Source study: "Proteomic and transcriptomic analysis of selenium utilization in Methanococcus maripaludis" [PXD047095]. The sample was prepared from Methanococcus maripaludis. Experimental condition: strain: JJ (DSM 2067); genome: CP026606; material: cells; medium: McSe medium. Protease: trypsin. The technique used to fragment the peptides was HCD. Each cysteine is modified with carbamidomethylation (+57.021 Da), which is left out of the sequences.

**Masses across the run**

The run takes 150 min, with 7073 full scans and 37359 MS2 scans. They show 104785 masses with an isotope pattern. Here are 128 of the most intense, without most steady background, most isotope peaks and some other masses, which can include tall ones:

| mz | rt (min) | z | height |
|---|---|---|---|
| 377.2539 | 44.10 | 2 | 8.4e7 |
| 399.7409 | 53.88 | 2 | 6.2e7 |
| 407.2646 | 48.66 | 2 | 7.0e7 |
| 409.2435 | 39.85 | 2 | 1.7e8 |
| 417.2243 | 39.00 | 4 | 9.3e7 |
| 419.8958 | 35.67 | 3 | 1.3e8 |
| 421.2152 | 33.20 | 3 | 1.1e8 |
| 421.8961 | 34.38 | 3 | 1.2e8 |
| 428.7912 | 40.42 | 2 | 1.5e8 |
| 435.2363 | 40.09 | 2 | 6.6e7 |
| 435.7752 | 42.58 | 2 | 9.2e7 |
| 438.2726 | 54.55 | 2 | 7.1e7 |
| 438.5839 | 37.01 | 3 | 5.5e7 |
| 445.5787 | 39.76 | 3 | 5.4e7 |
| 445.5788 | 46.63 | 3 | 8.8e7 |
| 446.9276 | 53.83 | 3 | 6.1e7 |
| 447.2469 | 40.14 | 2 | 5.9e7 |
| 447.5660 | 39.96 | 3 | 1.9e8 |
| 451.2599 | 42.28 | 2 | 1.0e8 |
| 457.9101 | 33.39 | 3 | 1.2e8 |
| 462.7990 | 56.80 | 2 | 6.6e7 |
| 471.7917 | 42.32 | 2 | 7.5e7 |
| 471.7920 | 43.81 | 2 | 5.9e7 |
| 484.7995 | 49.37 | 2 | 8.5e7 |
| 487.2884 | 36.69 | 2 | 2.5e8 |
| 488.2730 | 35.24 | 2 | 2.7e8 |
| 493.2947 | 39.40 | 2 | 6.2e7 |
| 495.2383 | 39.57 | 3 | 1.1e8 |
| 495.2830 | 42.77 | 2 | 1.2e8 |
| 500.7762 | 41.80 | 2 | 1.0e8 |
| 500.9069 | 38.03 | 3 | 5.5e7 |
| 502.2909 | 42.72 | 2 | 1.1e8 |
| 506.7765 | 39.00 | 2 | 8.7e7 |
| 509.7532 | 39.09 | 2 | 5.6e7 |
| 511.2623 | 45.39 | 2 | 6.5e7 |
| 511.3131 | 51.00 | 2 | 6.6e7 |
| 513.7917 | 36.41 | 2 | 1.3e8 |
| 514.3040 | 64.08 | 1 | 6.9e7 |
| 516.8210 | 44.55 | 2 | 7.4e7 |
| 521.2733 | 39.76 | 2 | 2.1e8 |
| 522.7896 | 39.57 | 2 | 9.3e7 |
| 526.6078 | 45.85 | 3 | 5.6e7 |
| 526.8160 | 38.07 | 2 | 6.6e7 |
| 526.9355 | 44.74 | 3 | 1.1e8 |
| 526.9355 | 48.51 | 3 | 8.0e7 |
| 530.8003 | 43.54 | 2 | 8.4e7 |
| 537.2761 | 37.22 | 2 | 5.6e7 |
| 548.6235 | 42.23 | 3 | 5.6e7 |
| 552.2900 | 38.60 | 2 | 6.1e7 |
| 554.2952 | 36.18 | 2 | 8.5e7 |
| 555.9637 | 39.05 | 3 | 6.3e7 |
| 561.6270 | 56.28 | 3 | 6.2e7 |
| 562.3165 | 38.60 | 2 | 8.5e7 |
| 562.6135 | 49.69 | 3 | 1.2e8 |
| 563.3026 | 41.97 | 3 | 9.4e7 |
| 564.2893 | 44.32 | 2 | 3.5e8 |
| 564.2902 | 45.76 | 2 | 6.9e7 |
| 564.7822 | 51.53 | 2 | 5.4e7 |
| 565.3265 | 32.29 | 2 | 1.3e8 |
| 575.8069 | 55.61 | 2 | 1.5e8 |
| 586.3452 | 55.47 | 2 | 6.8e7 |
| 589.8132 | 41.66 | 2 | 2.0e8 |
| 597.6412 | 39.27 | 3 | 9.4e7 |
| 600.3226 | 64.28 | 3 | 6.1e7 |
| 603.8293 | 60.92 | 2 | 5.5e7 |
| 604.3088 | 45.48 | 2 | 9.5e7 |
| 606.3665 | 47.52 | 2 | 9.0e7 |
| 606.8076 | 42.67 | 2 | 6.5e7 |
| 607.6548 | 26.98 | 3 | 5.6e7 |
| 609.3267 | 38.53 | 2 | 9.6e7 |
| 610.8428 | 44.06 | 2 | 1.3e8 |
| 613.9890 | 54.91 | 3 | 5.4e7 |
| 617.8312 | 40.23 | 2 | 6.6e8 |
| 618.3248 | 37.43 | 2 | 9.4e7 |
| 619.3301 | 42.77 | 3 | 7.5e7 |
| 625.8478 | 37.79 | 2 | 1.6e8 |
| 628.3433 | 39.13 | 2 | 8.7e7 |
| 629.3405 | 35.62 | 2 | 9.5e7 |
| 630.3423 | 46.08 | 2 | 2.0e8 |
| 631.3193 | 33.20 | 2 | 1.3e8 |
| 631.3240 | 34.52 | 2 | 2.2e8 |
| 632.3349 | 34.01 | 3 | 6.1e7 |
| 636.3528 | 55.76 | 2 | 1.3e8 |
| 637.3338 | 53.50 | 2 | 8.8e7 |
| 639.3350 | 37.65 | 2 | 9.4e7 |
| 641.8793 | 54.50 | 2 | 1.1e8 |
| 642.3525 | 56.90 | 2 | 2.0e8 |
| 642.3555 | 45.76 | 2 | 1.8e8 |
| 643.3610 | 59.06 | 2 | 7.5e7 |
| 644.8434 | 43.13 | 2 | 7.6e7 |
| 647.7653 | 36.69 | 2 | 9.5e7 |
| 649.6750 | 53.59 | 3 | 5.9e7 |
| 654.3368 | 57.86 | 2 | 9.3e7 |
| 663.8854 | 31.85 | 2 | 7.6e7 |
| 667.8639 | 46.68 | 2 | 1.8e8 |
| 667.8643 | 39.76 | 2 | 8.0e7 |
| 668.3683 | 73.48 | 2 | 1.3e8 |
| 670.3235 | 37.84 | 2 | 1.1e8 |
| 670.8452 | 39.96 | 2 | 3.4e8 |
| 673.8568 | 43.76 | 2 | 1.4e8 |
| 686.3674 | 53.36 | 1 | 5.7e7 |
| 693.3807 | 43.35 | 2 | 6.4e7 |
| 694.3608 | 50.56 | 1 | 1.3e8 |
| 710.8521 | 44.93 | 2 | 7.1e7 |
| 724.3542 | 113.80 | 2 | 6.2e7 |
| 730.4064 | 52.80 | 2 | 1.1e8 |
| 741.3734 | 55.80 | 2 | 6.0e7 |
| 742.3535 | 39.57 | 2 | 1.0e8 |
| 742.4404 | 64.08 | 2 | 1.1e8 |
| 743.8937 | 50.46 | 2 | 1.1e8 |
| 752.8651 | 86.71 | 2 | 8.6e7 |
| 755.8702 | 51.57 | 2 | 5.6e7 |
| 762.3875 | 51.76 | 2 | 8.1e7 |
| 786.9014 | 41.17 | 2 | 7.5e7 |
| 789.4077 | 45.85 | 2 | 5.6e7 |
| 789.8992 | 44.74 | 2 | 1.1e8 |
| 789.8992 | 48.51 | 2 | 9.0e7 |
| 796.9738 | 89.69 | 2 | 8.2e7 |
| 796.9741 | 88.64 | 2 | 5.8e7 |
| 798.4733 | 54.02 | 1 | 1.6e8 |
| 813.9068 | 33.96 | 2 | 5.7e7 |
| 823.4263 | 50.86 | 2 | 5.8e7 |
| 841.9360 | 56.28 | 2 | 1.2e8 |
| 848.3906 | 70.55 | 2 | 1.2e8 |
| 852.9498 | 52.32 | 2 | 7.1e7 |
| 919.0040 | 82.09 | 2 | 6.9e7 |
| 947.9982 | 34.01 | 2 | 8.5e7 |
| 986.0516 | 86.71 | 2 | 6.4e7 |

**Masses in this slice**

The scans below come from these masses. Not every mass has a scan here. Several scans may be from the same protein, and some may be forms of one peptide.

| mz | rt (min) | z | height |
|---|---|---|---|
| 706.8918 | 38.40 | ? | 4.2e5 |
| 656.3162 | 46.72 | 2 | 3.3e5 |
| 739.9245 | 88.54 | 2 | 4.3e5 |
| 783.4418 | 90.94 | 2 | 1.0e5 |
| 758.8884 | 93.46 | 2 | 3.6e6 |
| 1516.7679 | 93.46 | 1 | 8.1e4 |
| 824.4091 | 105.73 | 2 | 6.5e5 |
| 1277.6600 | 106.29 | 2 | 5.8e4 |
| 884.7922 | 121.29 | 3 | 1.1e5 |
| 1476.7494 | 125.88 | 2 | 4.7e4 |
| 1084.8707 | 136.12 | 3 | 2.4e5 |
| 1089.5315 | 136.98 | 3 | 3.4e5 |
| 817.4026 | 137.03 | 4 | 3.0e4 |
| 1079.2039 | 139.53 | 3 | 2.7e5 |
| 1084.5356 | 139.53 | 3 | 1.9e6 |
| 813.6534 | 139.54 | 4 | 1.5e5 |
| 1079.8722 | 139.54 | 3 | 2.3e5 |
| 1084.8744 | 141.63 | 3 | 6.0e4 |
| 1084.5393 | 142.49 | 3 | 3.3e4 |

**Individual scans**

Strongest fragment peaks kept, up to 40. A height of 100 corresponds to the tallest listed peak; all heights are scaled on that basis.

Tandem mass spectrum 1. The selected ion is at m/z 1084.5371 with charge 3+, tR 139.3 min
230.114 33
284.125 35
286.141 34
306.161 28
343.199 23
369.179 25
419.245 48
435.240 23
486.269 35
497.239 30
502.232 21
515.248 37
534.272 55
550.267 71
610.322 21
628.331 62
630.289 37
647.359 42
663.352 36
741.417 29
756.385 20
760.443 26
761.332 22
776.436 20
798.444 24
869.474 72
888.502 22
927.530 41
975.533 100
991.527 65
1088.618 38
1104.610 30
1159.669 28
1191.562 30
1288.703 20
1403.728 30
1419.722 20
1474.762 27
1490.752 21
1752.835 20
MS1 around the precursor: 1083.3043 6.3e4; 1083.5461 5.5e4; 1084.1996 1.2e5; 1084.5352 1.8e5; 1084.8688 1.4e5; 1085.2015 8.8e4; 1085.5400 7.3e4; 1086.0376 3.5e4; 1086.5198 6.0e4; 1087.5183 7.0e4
Best match: DAVTQILGAPADFAQMM[Oxidation]ADEAISQILDLMR via the M+1 peak
Estimated probability: 55%
Alternative assignments: DAVTQILGAPADFAQM[Oxidation]MADEAISQILDLMR via the M+1 peak (40%)
Annotated peaks (best match): {"y2": 306.161, "y3": 419.245, "y4": 534.272, "y5": 647.359, "y6": 760.443, "y7": 888.502, "y8": 975.533, "y9": 1088.618, "y11": 1288.703, "y12": 1403.728, "y13": 1474.762, "y15": 1752.835, "y21²⁺": 1191.562, "b3": 286.141, "b5": 515.248, "b6": 628.331, "b7": 741.417, "b8": 798.444, "b9": 869.474, "b4-H2O": 369.179, "b5-H2O": 497.239, "b6-H2O": 610.322, "internal TQ": 230.114, "internal PAD": 284.125, "internal TQI": 343.199, "internal PADFA": 502.232, "internal PADFAQ": 630.289}

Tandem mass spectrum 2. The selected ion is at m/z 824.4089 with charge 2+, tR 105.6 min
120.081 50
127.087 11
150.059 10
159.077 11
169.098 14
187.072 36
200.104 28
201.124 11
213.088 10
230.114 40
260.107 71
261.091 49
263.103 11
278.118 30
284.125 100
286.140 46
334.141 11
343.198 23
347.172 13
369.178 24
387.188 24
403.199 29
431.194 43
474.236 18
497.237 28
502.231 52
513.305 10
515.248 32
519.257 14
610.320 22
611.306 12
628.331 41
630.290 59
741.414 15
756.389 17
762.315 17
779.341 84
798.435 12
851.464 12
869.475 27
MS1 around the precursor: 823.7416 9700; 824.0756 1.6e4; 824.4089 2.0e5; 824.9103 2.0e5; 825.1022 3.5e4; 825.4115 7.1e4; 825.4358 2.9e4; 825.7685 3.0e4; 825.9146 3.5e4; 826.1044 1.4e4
Best match: DAVTQILGAPADFAQM
Estimated probability: 99%
Alternative assignments: nothing close
Annotated peaks: {"y1": 150.059, "y2": 278.118, "y7": 779.341, "b2": 187.072, "b3": 286.140, "b4": 387.188, "b5": 515.248, "b6": 628.331, "b7": 741.414, "b8": 798.435, "b9": 869.475, "y2-H2O": 260.107, "y2-NH3": 261.091, "y7-NH3": 762.315, "b4-H2O": 369.178, "b5-H2O": 497.237, "b6-H2O": 610.320, "b6-NH3": 611.306, "b9-H2O": 851.464, "a2": 159.077, "internal AP": 169.098, "internal AQ": 200.104, "internal VT": 201.124, "internal TQ": 230.114, "internal DF": 263.103, "internal PAD": 284.125, "internal ADF": 334.141, "internal TQI": 343.198, "internal FAQ": 347.172, "internal PADF": 431.194, "internal PADFA": 502.231, "internal PADFAQ": 630.290, "imm(F)": 120.081}

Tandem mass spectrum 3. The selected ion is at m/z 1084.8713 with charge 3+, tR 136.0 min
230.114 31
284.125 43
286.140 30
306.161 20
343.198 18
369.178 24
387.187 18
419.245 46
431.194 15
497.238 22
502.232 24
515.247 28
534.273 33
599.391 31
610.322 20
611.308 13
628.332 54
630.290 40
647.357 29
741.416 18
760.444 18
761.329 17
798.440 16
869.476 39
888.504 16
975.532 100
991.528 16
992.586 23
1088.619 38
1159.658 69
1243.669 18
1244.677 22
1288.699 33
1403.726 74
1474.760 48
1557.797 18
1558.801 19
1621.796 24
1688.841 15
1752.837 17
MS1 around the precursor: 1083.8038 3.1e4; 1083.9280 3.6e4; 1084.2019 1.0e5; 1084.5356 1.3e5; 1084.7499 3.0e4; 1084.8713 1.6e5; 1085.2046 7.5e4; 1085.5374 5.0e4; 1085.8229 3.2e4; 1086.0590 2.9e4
Best match: DAVTQILGAPADFAQMM[Oxidation]ADEAISQILDLMR via the M+2 peak
Estimated probability: 85%
Alternative assignments: DAVTQILGAPADFAQM[Oxidation]MADEAISQILDLMR via the M+2 peak (10%)
Annotated peaks (best match): {"y2": 306.161, "y3": 419.245, "y4": 534.273, "y5": 647.357, "y6": 760.444, "y7": 888.504, "y8": 975.532, "y9": 1088.619, "y10": 1159.658, "y11": 1288.699, "y12": 1403.726, "y13": 1474.760, "y14": 1621.796, "y15": 1752.837, "b3": 286.140, "b4": 387.187, "b5": 515.247, "b6": 628.332, "b7": 741.416, "b8": 798.440, "b9": 869.476, "y14-CH4SO": 1557.797, "y15-CH4SO": 1688.841, "b4-H2O": 369.178, "b5-H2O": 497.238, "b6-H2O": 610.322, "b6-NH3": 611.308, "internal TQ": 230.114, "internal PAD": 284.125, "internal TQI": 343.198, "internal PADF": 431.194, "internal PADFA": 502.232, "internal PADFAQ": 630.290, "y14-CH4SO M+1": 1558.801}

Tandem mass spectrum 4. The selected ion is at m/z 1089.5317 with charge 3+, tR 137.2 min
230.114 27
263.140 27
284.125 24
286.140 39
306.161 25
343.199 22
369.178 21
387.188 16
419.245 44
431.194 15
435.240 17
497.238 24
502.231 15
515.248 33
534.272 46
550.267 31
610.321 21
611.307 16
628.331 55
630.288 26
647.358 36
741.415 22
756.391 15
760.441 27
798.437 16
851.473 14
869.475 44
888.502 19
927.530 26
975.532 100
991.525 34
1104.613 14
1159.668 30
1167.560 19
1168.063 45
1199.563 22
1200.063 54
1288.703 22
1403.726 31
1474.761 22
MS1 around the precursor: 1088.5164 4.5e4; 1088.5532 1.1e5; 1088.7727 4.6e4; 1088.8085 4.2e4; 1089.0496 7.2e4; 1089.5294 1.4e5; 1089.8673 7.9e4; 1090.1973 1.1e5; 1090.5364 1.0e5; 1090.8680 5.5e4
Relative to scan 2, this peptide measures about 1618.77 Da heavier. Recurring here: scan 2's b3, b4, b5, b6, b7, b8 and b9.
Best match: DAVTQILGAPADFAQM[Oxidation]M[Oxidation]ADEAISQILDLMR
Estimated probability: 99%
Alternative assignments: nothing close
Annotated peaks: {"y2": 306.161, "y3": 419.245, "y4": 534.272, "y5": 647.358, "y6": 760.441, "y7": 888.502, "y8": 975.532, "y11": 1288.703, "y12": 1403.726, "y13": 1474.761, "y21²⁺": 1199.563, "b3": 286.140, "b4": 387.188, "b5": 515.248, "b6": 628.331, "b7": 741.415, "b8": 798.437, "b9": 869.475, "y21-CH4SO²⁺": 1167.560, "b4-H2O": 369.178, "b5-H2O": 497.238, "b6-H2O": 610.321, "b6-NH3": 611.307, "b9-H2O": 851.473, "internal TQ": 230.114, "internal PAD": 284.125, "internal TQI": 343.199, "internal PADF": 431.194, "internal PADFA": 502.231, "internal PADFAQ": 630.288, "y21-CH4SO²⁺ M+1": 1168.063, "y21²⁺ M+1": 1200.063}

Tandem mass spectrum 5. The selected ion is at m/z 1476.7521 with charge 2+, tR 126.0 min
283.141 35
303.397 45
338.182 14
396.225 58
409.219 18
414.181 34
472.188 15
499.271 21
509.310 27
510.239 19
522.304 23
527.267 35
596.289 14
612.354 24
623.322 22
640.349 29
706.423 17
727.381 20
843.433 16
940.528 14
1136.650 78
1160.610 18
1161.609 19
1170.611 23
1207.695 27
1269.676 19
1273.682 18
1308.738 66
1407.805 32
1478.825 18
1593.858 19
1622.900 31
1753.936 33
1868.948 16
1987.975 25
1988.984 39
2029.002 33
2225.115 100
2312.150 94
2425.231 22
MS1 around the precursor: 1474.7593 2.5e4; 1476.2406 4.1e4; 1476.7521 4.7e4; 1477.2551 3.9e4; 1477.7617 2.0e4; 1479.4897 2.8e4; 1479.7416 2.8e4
Best match: MPANLISPVCDMGSAVTAPVYAAILAYR via the M+1 peak
Estimated probability: 99%
Alternative assignments: nothing close
Annotated peaks: {"y2": 338.182, "y3": 409.219, "y4": 522.304, "y6": 706.423, "y8": 940.528, "y10": 1136.650, "y11": 1207.695, "y12": 1308.738, "y13": 1407.805, "y14": 1478.825, "y16": 1622.900, "y17": 1753.936, "y18": 1868.948, "y19": 2029.002, "y21": 2225.115, "y22": 2312.150, "y23": 2425.231, "y24²⁺": 1269.676, "b4": 414.181, "b5": 527.267, "b6": 640.349, "b7": 727.381, "b5-NH3": 510.239, "b6-NH3": 623.322, "a5": 499.271, "a6": 612.354, "internal PAN": 283.141, "internal PANL": 396.225, "internal PVCD": 472.188, "internal PANLI": 509.310}

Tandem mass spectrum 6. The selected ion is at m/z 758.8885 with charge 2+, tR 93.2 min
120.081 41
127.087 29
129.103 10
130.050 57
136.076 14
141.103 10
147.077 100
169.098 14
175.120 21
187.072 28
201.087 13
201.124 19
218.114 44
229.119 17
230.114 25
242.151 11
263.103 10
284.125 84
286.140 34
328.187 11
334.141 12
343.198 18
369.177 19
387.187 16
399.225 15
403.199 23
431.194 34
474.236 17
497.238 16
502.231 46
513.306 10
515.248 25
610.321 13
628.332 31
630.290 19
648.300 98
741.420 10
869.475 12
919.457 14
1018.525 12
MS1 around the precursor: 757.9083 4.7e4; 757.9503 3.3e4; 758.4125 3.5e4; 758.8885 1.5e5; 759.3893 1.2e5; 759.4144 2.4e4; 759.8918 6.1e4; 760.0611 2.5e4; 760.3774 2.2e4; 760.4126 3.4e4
Compared with scan 2, this peptide measures about 131.04 Da lighter. Shared peaks include scan 2's b2, b3, b4, b5, b6, b7 and b9. Moved by the same mass: scan 2's y2 to 147.077 (y1 here), y7 to 648.300 (y6 here).
Best match: DAVTQILGAPADFAQ
Estimated probability: 99%
Alternative assignments: nothing close
Annotated peaks: {"y1": 147.077, "y2": 218.114, "y6": 648.300, "b2": 187.072, "b3": 286.140, "b4": 387.187, "b5": 515.248, "b6": 628.332, "b7": 741.420, "b9": 869.475, "y1-NH3": 130.050, "y2-NH3": 201.087, "y6-H2O": 630.290, "b4-H2O": 369.177, "b5-H2O": 497.238, "b6-H2O": 610.321, "internal AP-CO": 141.103, "internal AP": 169.098, "internal VT": 201.124, "internal TQ": 230.114, "internal QI": 242.151, "internal DF": 263.103, "internal PAD": 284.125, "internal ADF": 334.141, "internal TQI": 343.198, "internal PADF": 431.194, "internal PADFA": 502.231, "imm(F)": 120.081}

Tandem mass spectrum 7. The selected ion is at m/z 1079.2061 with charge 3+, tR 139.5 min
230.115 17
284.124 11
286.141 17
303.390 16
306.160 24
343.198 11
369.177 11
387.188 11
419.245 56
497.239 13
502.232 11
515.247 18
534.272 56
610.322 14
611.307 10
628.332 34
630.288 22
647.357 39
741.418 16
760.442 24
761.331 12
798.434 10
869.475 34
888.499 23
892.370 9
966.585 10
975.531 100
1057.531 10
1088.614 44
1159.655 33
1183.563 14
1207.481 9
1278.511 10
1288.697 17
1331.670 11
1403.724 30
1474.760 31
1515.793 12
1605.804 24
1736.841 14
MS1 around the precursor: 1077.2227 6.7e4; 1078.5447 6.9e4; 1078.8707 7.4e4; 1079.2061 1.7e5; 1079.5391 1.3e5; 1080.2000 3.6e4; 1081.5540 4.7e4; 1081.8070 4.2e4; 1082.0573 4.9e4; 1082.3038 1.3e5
Best match: DAVTQILGAPADFAQMMADEAISQILDLMR via the M+1 peak
Estimated probability: 99%
Alternative assignments: nothing close
Annotated peaks: {"y2": 306.160, "y3": 419.245, "y4": 534.272, "y5": 647.357, "y6": 760.442, "y7": 888.499, "y8": 975.531, "y9": 1088.614, "y10": 1159.655, "y11": 1288.697, "y12": 1403.724, "y13": 1474.760, "y14": 1605.804, "y15": 1736.841, "y21²⁺": 1183.563, "b3": 286.141, "b4": 387.188, "b5": 515.247, "b6": 628.332, "b7": 741.418, "b8": 798.434, "b9": 869.475, "b4-H2O": 369.177, "b5-H2O": 497.239, "b6-H2O": 610.322, "b6-NH3": 611.307, "internal TQ": 230.115, "internal PAD": 284.124, "internal TQI": 343.198, "internal PADFA": 502.232, "internal PADFAQ": 630.288}

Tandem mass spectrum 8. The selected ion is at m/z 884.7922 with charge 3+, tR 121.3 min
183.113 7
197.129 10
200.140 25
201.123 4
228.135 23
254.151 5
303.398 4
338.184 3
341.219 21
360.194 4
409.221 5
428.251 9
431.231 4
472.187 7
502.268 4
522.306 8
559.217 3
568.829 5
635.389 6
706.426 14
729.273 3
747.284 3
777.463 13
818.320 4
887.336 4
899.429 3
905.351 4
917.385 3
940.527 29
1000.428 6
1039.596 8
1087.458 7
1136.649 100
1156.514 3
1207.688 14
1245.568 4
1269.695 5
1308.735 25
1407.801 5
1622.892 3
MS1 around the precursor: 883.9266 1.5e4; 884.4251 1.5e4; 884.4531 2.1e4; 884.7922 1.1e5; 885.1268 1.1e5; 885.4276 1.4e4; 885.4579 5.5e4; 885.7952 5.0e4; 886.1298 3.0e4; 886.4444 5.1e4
Best match: NLISPVCDMGSAVTAPVYAAILAYR
Estimated probability: 99%
Alternative assignments: nothing close
Annotated peaks: {"y2": 338.184, "y3": 409.221, "y4": 522.306, "y5": 635.389, "y6": 706.426, "y7": 777.463, "y8": 940.527, "y9": 1039.596, "y10": 1136.649, "y10²⁺": 568.829, "y11": 1207.688, "y12": 1308.735, "y13": 1407.801, "y16": 1622.892, "b2": 228.135, "b3": 341.219, "b4": 428.251, "b8": 899.429, "b12": 1245.568, "b11-H2O": 1156.514, "a2": 200.140, "internal IS-H2O": 183.113, "internal PV": 197.129, "internal IS": 201.123, "internal PVY": 360.194, "internal APVY": 431.231, "internal PVCD": 472.187, "internal PVYAA": 502.268}

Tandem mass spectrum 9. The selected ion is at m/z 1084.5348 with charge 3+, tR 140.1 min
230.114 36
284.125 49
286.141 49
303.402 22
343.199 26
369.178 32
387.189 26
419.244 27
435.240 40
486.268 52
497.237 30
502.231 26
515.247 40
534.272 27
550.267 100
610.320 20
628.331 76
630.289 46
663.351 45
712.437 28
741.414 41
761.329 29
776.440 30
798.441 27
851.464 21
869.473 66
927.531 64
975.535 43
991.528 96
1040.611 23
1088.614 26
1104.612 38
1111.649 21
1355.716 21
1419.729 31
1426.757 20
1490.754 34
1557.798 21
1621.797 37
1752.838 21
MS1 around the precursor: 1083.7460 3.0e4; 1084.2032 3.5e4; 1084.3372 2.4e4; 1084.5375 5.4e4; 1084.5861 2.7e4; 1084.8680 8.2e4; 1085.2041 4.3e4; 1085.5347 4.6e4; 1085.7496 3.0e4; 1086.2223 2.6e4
Best match: DAVTQILGAPADFAQMMADEAISQILDLM[Oxidation]R via the M+1 peak
Estimated probability: 98%
Alternative assignments: nothing close
Annotated peaks: {"y3": 435.240, "y4": 550.267, "y5": 663.351, "y6": 776.440, "y8": 991.528, "y9": 1104.612, "y12": 1419.729, "y13": 1490.754, "y14": 1621.797, "y15": 1752.838, "b3": 286.141, "b4": 387.189, "b5": 515.247, "b6": 628.331, "b7": 741.414, "b8": 798.441, "b9": 869.473, "y4-CH4SO": 486.268, "y6-CH4SO": 712.437, "y8-CH4SO": 927.531, "y9-CH4SO": 1040.611, "y10-CH4SO": 1111.649, "y12-CH4SO": 1355.716, "y13-CH4SO": 1426.757, "y14-CH4SO": 1557.798, "b4-H2O": 369.178, "b5-H2O": 497.237, "b6-H2O": 610.320, "b9-H2O": 851.464, "internal TQ": 230.114, "internal PAD": 284.125, "internal TQI": 343.199, "internal PADFA": 502.231, "internal PADFAQ": 630.289}

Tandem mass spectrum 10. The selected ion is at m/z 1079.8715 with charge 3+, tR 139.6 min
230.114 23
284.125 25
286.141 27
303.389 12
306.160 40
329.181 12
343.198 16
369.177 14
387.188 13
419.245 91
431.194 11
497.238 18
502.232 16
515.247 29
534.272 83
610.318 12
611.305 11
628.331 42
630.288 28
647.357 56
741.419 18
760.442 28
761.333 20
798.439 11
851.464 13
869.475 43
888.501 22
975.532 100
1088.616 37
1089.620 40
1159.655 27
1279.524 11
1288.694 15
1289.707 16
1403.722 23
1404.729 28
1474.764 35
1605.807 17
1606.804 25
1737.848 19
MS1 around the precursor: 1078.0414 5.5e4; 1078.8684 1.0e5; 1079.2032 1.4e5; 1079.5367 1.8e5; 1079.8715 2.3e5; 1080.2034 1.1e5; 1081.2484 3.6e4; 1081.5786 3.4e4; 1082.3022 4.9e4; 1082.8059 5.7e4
Best match: DAVTQILGAPADFAQMMADEAISQILDLMR via the M+3 peak
Estimated probability: 95%
Alternative assignments: nothing close
Annotated peaks: {"y2": 306.160, "y3": 419.245, "y4": 534.272, "y5": 647.357, "y6": 760.442, "y7": 888.501, "y8": 975.532, "y9": 1088.616, "y10": 1159.655, "y11": 1288.694, "y12": 1403.722, "y13": 1474.764, "y14": 1605.807, "b3": 286.141, "b4": 387.188, "b5": 515.247, "b6": 628.331, "b7": 741.419, "b8": 798.439, "b9": 869.475, "b4-H2O": 369.177, "b5-H2O": 497.238, "b6-H2O": 610.318, "b6-NH3": 611.305, "b9-H2O": 851.464, "internal TQ": 230.114, "internal PAD": 284.125, "internal VTQ": 329.181, "internal TQI": 343.198, "internal PADF": 431.194, "internal PADFA": 502.232, "internal PADFAQ": 630.288, "y9 M+1": 1089.620, "y11 M+1": 1289.707, "y12 M+1": 1404.729, "y14 M+1": 1606.804}

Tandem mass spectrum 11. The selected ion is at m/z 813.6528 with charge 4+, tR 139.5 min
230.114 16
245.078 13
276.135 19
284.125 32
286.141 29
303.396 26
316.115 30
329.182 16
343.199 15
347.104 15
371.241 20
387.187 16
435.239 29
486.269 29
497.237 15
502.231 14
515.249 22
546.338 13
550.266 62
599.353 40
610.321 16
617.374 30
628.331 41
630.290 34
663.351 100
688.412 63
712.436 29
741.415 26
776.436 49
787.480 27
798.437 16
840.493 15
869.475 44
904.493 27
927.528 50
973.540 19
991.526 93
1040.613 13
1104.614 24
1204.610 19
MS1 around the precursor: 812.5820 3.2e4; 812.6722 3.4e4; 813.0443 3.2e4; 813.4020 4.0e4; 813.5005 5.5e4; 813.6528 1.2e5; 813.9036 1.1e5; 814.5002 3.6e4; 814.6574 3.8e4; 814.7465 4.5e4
Best match: DAVTQILGAPADFAQMMADEAISQILDLM[Oxidation]R via the M+1 peak
Estimated probability: 90%
Alternative assignments: nothing close
Annotated peaks: {"y3": 435.239, "y4": 550.266, "y5": 663.351, "y6": 776.436, "y7": 904.493, "y8": 991.526, "y9": 1104.614, "b3": 286.141, "b4": 387.187, "b5": 515.249, "b6": 628.331, "b7": 741.415, "b8": 798.437, "b9": 869.475, "y3-CH4SO": 371.241, "y4-CH4SO": 486.269, "y5-CH4SO": 599.353, "y6-CH4SO": 712.436, "y7-CH4SO": 840.493, "y8-CH4SO": 927.528, "y9-CH4SO": 1040.613, "b5-H2O": 497.237, "b6-H2O": 610.321, "internal TQ": 230.114, "internal DE": 245.078, "internal PAD": 284.125, "internal ADE": 316.115, "internal VTQ": 329.182, "internal TQI": 343.199, "internal PADFA": 502.231, "internal PADFAQ": 630.290}

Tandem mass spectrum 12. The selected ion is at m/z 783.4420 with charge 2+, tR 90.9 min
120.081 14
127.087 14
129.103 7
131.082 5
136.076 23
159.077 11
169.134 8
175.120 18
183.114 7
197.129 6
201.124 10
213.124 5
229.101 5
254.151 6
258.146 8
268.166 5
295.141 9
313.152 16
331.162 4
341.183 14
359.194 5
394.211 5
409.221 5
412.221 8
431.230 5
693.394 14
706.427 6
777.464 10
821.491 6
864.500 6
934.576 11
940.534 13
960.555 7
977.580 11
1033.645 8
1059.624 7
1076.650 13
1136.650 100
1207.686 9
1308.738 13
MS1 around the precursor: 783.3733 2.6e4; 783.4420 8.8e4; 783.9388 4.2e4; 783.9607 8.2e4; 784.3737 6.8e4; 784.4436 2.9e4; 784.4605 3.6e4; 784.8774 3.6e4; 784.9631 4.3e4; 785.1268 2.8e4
Against scan 8, the neutral mass is about 1086.49 Da lighter. Recurring here: scan 8's y3, y6, y7, y8, y10, y11 and y12. Shifted by that mass: that scan's b12 to 159.077 (b2 here).
Best match: SAVTAPVYAAILAYR
Estimated probability: 99%
Alternative assignments: nothing close
Annotated peaks: {"y1": 175.120, "y3": 409.221, "y6": 706.427, "y7": 777.464, "y8": 940.534, "y10": 1136.650, "y11": 1207.686, "y12": 1308.738, "b2": 159.077, "b3": 258.146, "b4": 359.194, "b4-H2O": 341.183, "b5-H2O": 412.221, "a2": 131.082, "internal PV-CO": 169.134, "internal VT-H2O": 183.114, "internal PV": 197.129, "internal VT": 201.124, "internal APV": 268.166, "internal APVY": 431.230, "imm(Y)": 136.076}

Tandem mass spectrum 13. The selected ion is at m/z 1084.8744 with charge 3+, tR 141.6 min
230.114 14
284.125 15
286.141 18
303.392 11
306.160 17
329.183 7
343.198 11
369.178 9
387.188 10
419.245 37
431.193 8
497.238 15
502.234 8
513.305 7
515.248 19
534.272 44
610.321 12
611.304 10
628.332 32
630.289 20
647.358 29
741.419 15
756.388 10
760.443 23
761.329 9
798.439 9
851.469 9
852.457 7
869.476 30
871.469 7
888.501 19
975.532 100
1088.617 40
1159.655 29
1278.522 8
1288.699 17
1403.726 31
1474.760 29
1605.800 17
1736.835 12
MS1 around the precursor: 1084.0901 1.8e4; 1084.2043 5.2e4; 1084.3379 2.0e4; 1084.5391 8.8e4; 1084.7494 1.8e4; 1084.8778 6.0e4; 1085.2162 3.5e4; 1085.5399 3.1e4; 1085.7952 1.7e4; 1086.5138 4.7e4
Best match: DAVTQILGAPADFAQM[Oxidation]MADEAISQILDLMR via the M+2 peak
Estimated probability: 90%
Alternative assignments: DAVTQILGAPADFAQMM[Oxidation]ADEAISQILDLMR via the M+2 peak (10%)
Annotated peaks (best match): {"y2": 306.160, "y3": 419.245, "y4": 534.272, "y5": 647.358, "y6": 760.443, "y7": 888.501, "y8": 975.532, "y9": 1088.617, "y10": 1159.655, "y11": 1288.699, "y12": 1403.726, "y13": 1474.760, "y14": 1605.800, "b3": 286.141, "b4": 387.188, "b5": 515.248, "b6": 628.332, "b7": 741.419, "b8": 798.439, "b9": 869.476, "y7-NH3": 871.469, "b4-H2O": 369.178, "b5-H2O": 497.238, "b6-H2O": 610.321, "b6-NH3": 611.304, "b9-H2O": 851.469, "b9-NH3": 852.457, "internal TQ": 230.114, "internal PAD": 284.125, "internal VTQ": 329.183, "internal TQI": 343.198, "internal PADF": 431.193, "internal PADFA": 502.234, "internal PADFAQ": 630.289}

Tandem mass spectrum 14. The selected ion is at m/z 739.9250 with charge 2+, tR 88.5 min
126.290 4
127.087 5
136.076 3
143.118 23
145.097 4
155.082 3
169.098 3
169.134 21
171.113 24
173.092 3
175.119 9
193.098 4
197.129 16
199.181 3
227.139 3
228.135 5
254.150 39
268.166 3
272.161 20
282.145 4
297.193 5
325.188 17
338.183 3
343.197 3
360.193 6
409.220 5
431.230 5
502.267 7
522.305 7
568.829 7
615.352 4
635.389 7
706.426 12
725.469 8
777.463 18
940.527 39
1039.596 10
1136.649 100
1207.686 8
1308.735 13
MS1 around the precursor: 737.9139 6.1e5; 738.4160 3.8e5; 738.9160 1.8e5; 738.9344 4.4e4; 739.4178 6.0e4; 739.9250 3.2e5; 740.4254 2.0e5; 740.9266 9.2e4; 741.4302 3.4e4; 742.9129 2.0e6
Compared with scan 12, the neutral mass is about 87.03 Da lighter. Recurring here: that scan's y1, y3, y6, y7, y8, y10, y11 and y12. Moved by the same mass: scan 12's b3 to 171.113 (b2 here), b4 to 272.161 (b3 here).
Best match: AVTAPVYAAILAYR
Estimated probability: 99%
Alternative assignments: nothing close
Annotated peaks: {"y1": 175.119, "y2": 338.183, "y3": 409.220, "y4": 522.305, "y5": 635.389, "y6": 706.426, "y7": 777.463, "y8": 940.527, "y9": 1039.596, "y10": 1136.649, "y10²⁺": 568.829, "y11": 1207.686, "y12": 1308.735, "b2": 171.113, "b3": 272.161, "b4": 343.197, "b3-H2O": 254.150, "b4-H2O": 325.188, "a2": 143.118, "internal TA-CO": 145.097, "internal TA-H2O": 155.082, "internal AP": 169.098, "internal PV-CO": 169.134, "internal TA": 173.092, "internal PV": 197.129, "internal APV": 268.166, "internal PVY": 360.193, "internal APVY": 431.230, "internal PVYAA": 502.267, "internal PVYAAI": 615.352, "imm(Y)": 136.076}

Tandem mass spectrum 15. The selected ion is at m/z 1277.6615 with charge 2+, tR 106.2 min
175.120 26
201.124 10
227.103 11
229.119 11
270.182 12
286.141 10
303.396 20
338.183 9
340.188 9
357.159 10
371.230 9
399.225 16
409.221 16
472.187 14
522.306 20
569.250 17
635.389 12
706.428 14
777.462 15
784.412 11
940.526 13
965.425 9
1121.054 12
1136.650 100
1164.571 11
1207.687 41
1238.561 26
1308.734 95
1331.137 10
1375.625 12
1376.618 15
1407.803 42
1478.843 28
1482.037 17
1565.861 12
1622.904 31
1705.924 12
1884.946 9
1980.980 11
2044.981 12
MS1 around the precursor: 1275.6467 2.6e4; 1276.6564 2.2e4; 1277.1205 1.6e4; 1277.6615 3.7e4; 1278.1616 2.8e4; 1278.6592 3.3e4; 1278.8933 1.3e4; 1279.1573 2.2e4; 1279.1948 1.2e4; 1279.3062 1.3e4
Compared with scan 8, the neutral mass is about 98.05 Da lighter. Shared peaks include scan 8's y6, y7, y8, y10, y11, y12, y13 and y16.
Best match: LISPVCDM[Oxidation]GSAVTAPVYAAILAYR
Estimated probability: 99%
Alternative assignments: nothing close
Annotated peaks: {"y1": 175.120, "y2": 338.183, "y3": 409.221, "y4": 522.306, "y5": 635.389, "y6": 706.428, "y7": 777.462, "y8": 940.526, "y10": 1136.650, "y11": 1207.687, "y12": 1308.734, "y13": 1407.803, "y14": 1478.843, "y15": 1565.861, "y16": 1622.904, "y18": 1884.946, "y19": 2044.981, "y21²⁺": 1121.054, "y22²⁺": 1164.571, "y17-CH4SO": 1705.924, "y19-CH4SO": 1980.980, "internal IS": 201.124, "internal PVC": 357.159, "internal PVCD": 472.187}

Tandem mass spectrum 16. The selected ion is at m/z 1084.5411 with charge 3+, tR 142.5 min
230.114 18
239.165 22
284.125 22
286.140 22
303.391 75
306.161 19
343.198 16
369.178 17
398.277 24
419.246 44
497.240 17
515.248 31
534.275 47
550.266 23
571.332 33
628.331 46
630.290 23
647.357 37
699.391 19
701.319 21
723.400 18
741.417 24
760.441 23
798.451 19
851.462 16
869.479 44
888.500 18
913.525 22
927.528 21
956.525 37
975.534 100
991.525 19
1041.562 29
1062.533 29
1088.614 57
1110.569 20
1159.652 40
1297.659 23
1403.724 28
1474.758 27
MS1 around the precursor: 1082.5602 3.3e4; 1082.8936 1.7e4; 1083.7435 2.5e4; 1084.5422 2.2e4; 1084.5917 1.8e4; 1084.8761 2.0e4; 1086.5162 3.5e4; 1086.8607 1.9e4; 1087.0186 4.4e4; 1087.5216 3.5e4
Best match: DAVTQILGAPADFAQMM[Oxidation]ADEAISQILDLMR via the M+1 peak
Estimated probability: 55%
Alternative assignments: DAVTQILGAPADFAQM[Oxidation]MADEAISQILDLMR via the M+1 peak (45%)
Annotated peaks (best match): {"y2": 306.161, "y3": 419.246, "y4": 534.275, "y5": 647.357, "y6": 760.441, "y7": 888.500, "y8": 975.534, "y9": 1088.614, "y10": 1159.652, "y12": 1403.724, "y13": 1474.758, "b3": 286.140, "b5": 515.248, "b6": 628.331, "b7": 741.417, "b9": 869.479, "b4-H2O": 369.178, "b5-H2O": 497.240, "b7-H2O": 723.400, "b9-H2O": 851.462, "internal TQ": 230.114, "internal PAD": 284.125, "internal TQI": 343.198, "internal PADFAQ": 630.290}

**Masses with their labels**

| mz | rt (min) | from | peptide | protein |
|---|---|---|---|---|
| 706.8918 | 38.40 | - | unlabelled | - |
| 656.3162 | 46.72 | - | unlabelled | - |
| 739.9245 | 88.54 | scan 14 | AVTAPVYAAILAYR | hmd |
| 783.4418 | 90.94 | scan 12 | SAVTAPVYAAILAYR | hmd |
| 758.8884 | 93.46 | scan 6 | DAVTQILGAPADFAQ | hmd |
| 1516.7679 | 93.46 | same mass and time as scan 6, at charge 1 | DAVTQILGAPADFAQ | hmd |
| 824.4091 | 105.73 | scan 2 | DAVTQILGAPADFAQM | hmd |
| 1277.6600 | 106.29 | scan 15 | LISPVCDM[Oxidation]GSAVTAPVYAAILAYR | hmd |
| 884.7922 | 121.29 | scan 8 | NLISPVCDMGSAVTAPVYAAILAYR | hmd |
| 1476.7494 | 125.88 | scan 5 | MPANLISPVCDMGSAVTAPVYAAILAYR via the M+1 peak | hmd |
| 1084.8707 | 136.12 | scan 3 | DAVTQILGAPADFAQMM[Oxidation]ADEAISQILDLMR via the M+2 peak (site uncertain) | hmd |
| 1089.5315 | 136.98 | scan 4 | DAVTQILGAPADFAQM[Oxidation]M[Oxidation]ADEAISQILDLMR | hmd |
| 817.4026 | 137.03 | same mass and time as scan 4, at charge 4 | DAVTQILGAPADFAQM[Oxidation]M[Oxidation]ADEAISQILDLMR | hmd |
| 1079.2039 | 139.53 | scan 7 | DAVTQILGAPADFAQMMADEAISQILDLMR via the M+1 peak | hmd |
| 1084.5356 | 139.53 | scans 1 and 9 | DAVTQILGAPADFAQMMADEAISQILDLM[Oxidation]R via the M+1 peak | hmd |
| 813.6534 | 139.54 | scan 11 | DAVTQILGAPADFAQMMADEAISQILDLM[Oxidation]R via the M+1 peak | hmd |
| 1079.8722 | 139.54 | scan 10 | DAVTQILGAPADFAQMMADEAISQILDLMR via the M+3 peak | hmd |
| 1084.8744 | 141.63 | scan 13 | DAVTQILGAPADFAQM[Oxidation]MADEAISQILDLMR via the M+2 peak (site uncertain) | hmd |
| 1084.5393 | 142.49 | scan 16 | DAVTQILGAPADFAQMM[Oxidation]ADEAISQILDLMR via the M+1 peak (site uncertain) | hmd |

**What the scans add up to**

- Scans 1, 2, 3, 4, 5, 6, 7, 8, 9, 10, 11, 12, 13, 14, 15 and 16: 8 peptides of 5,10-methenyltetrahydromethanopterin hydrogenase (hmd, Q6M0Z1). These scans cover residues 241-298 of its 354 residues.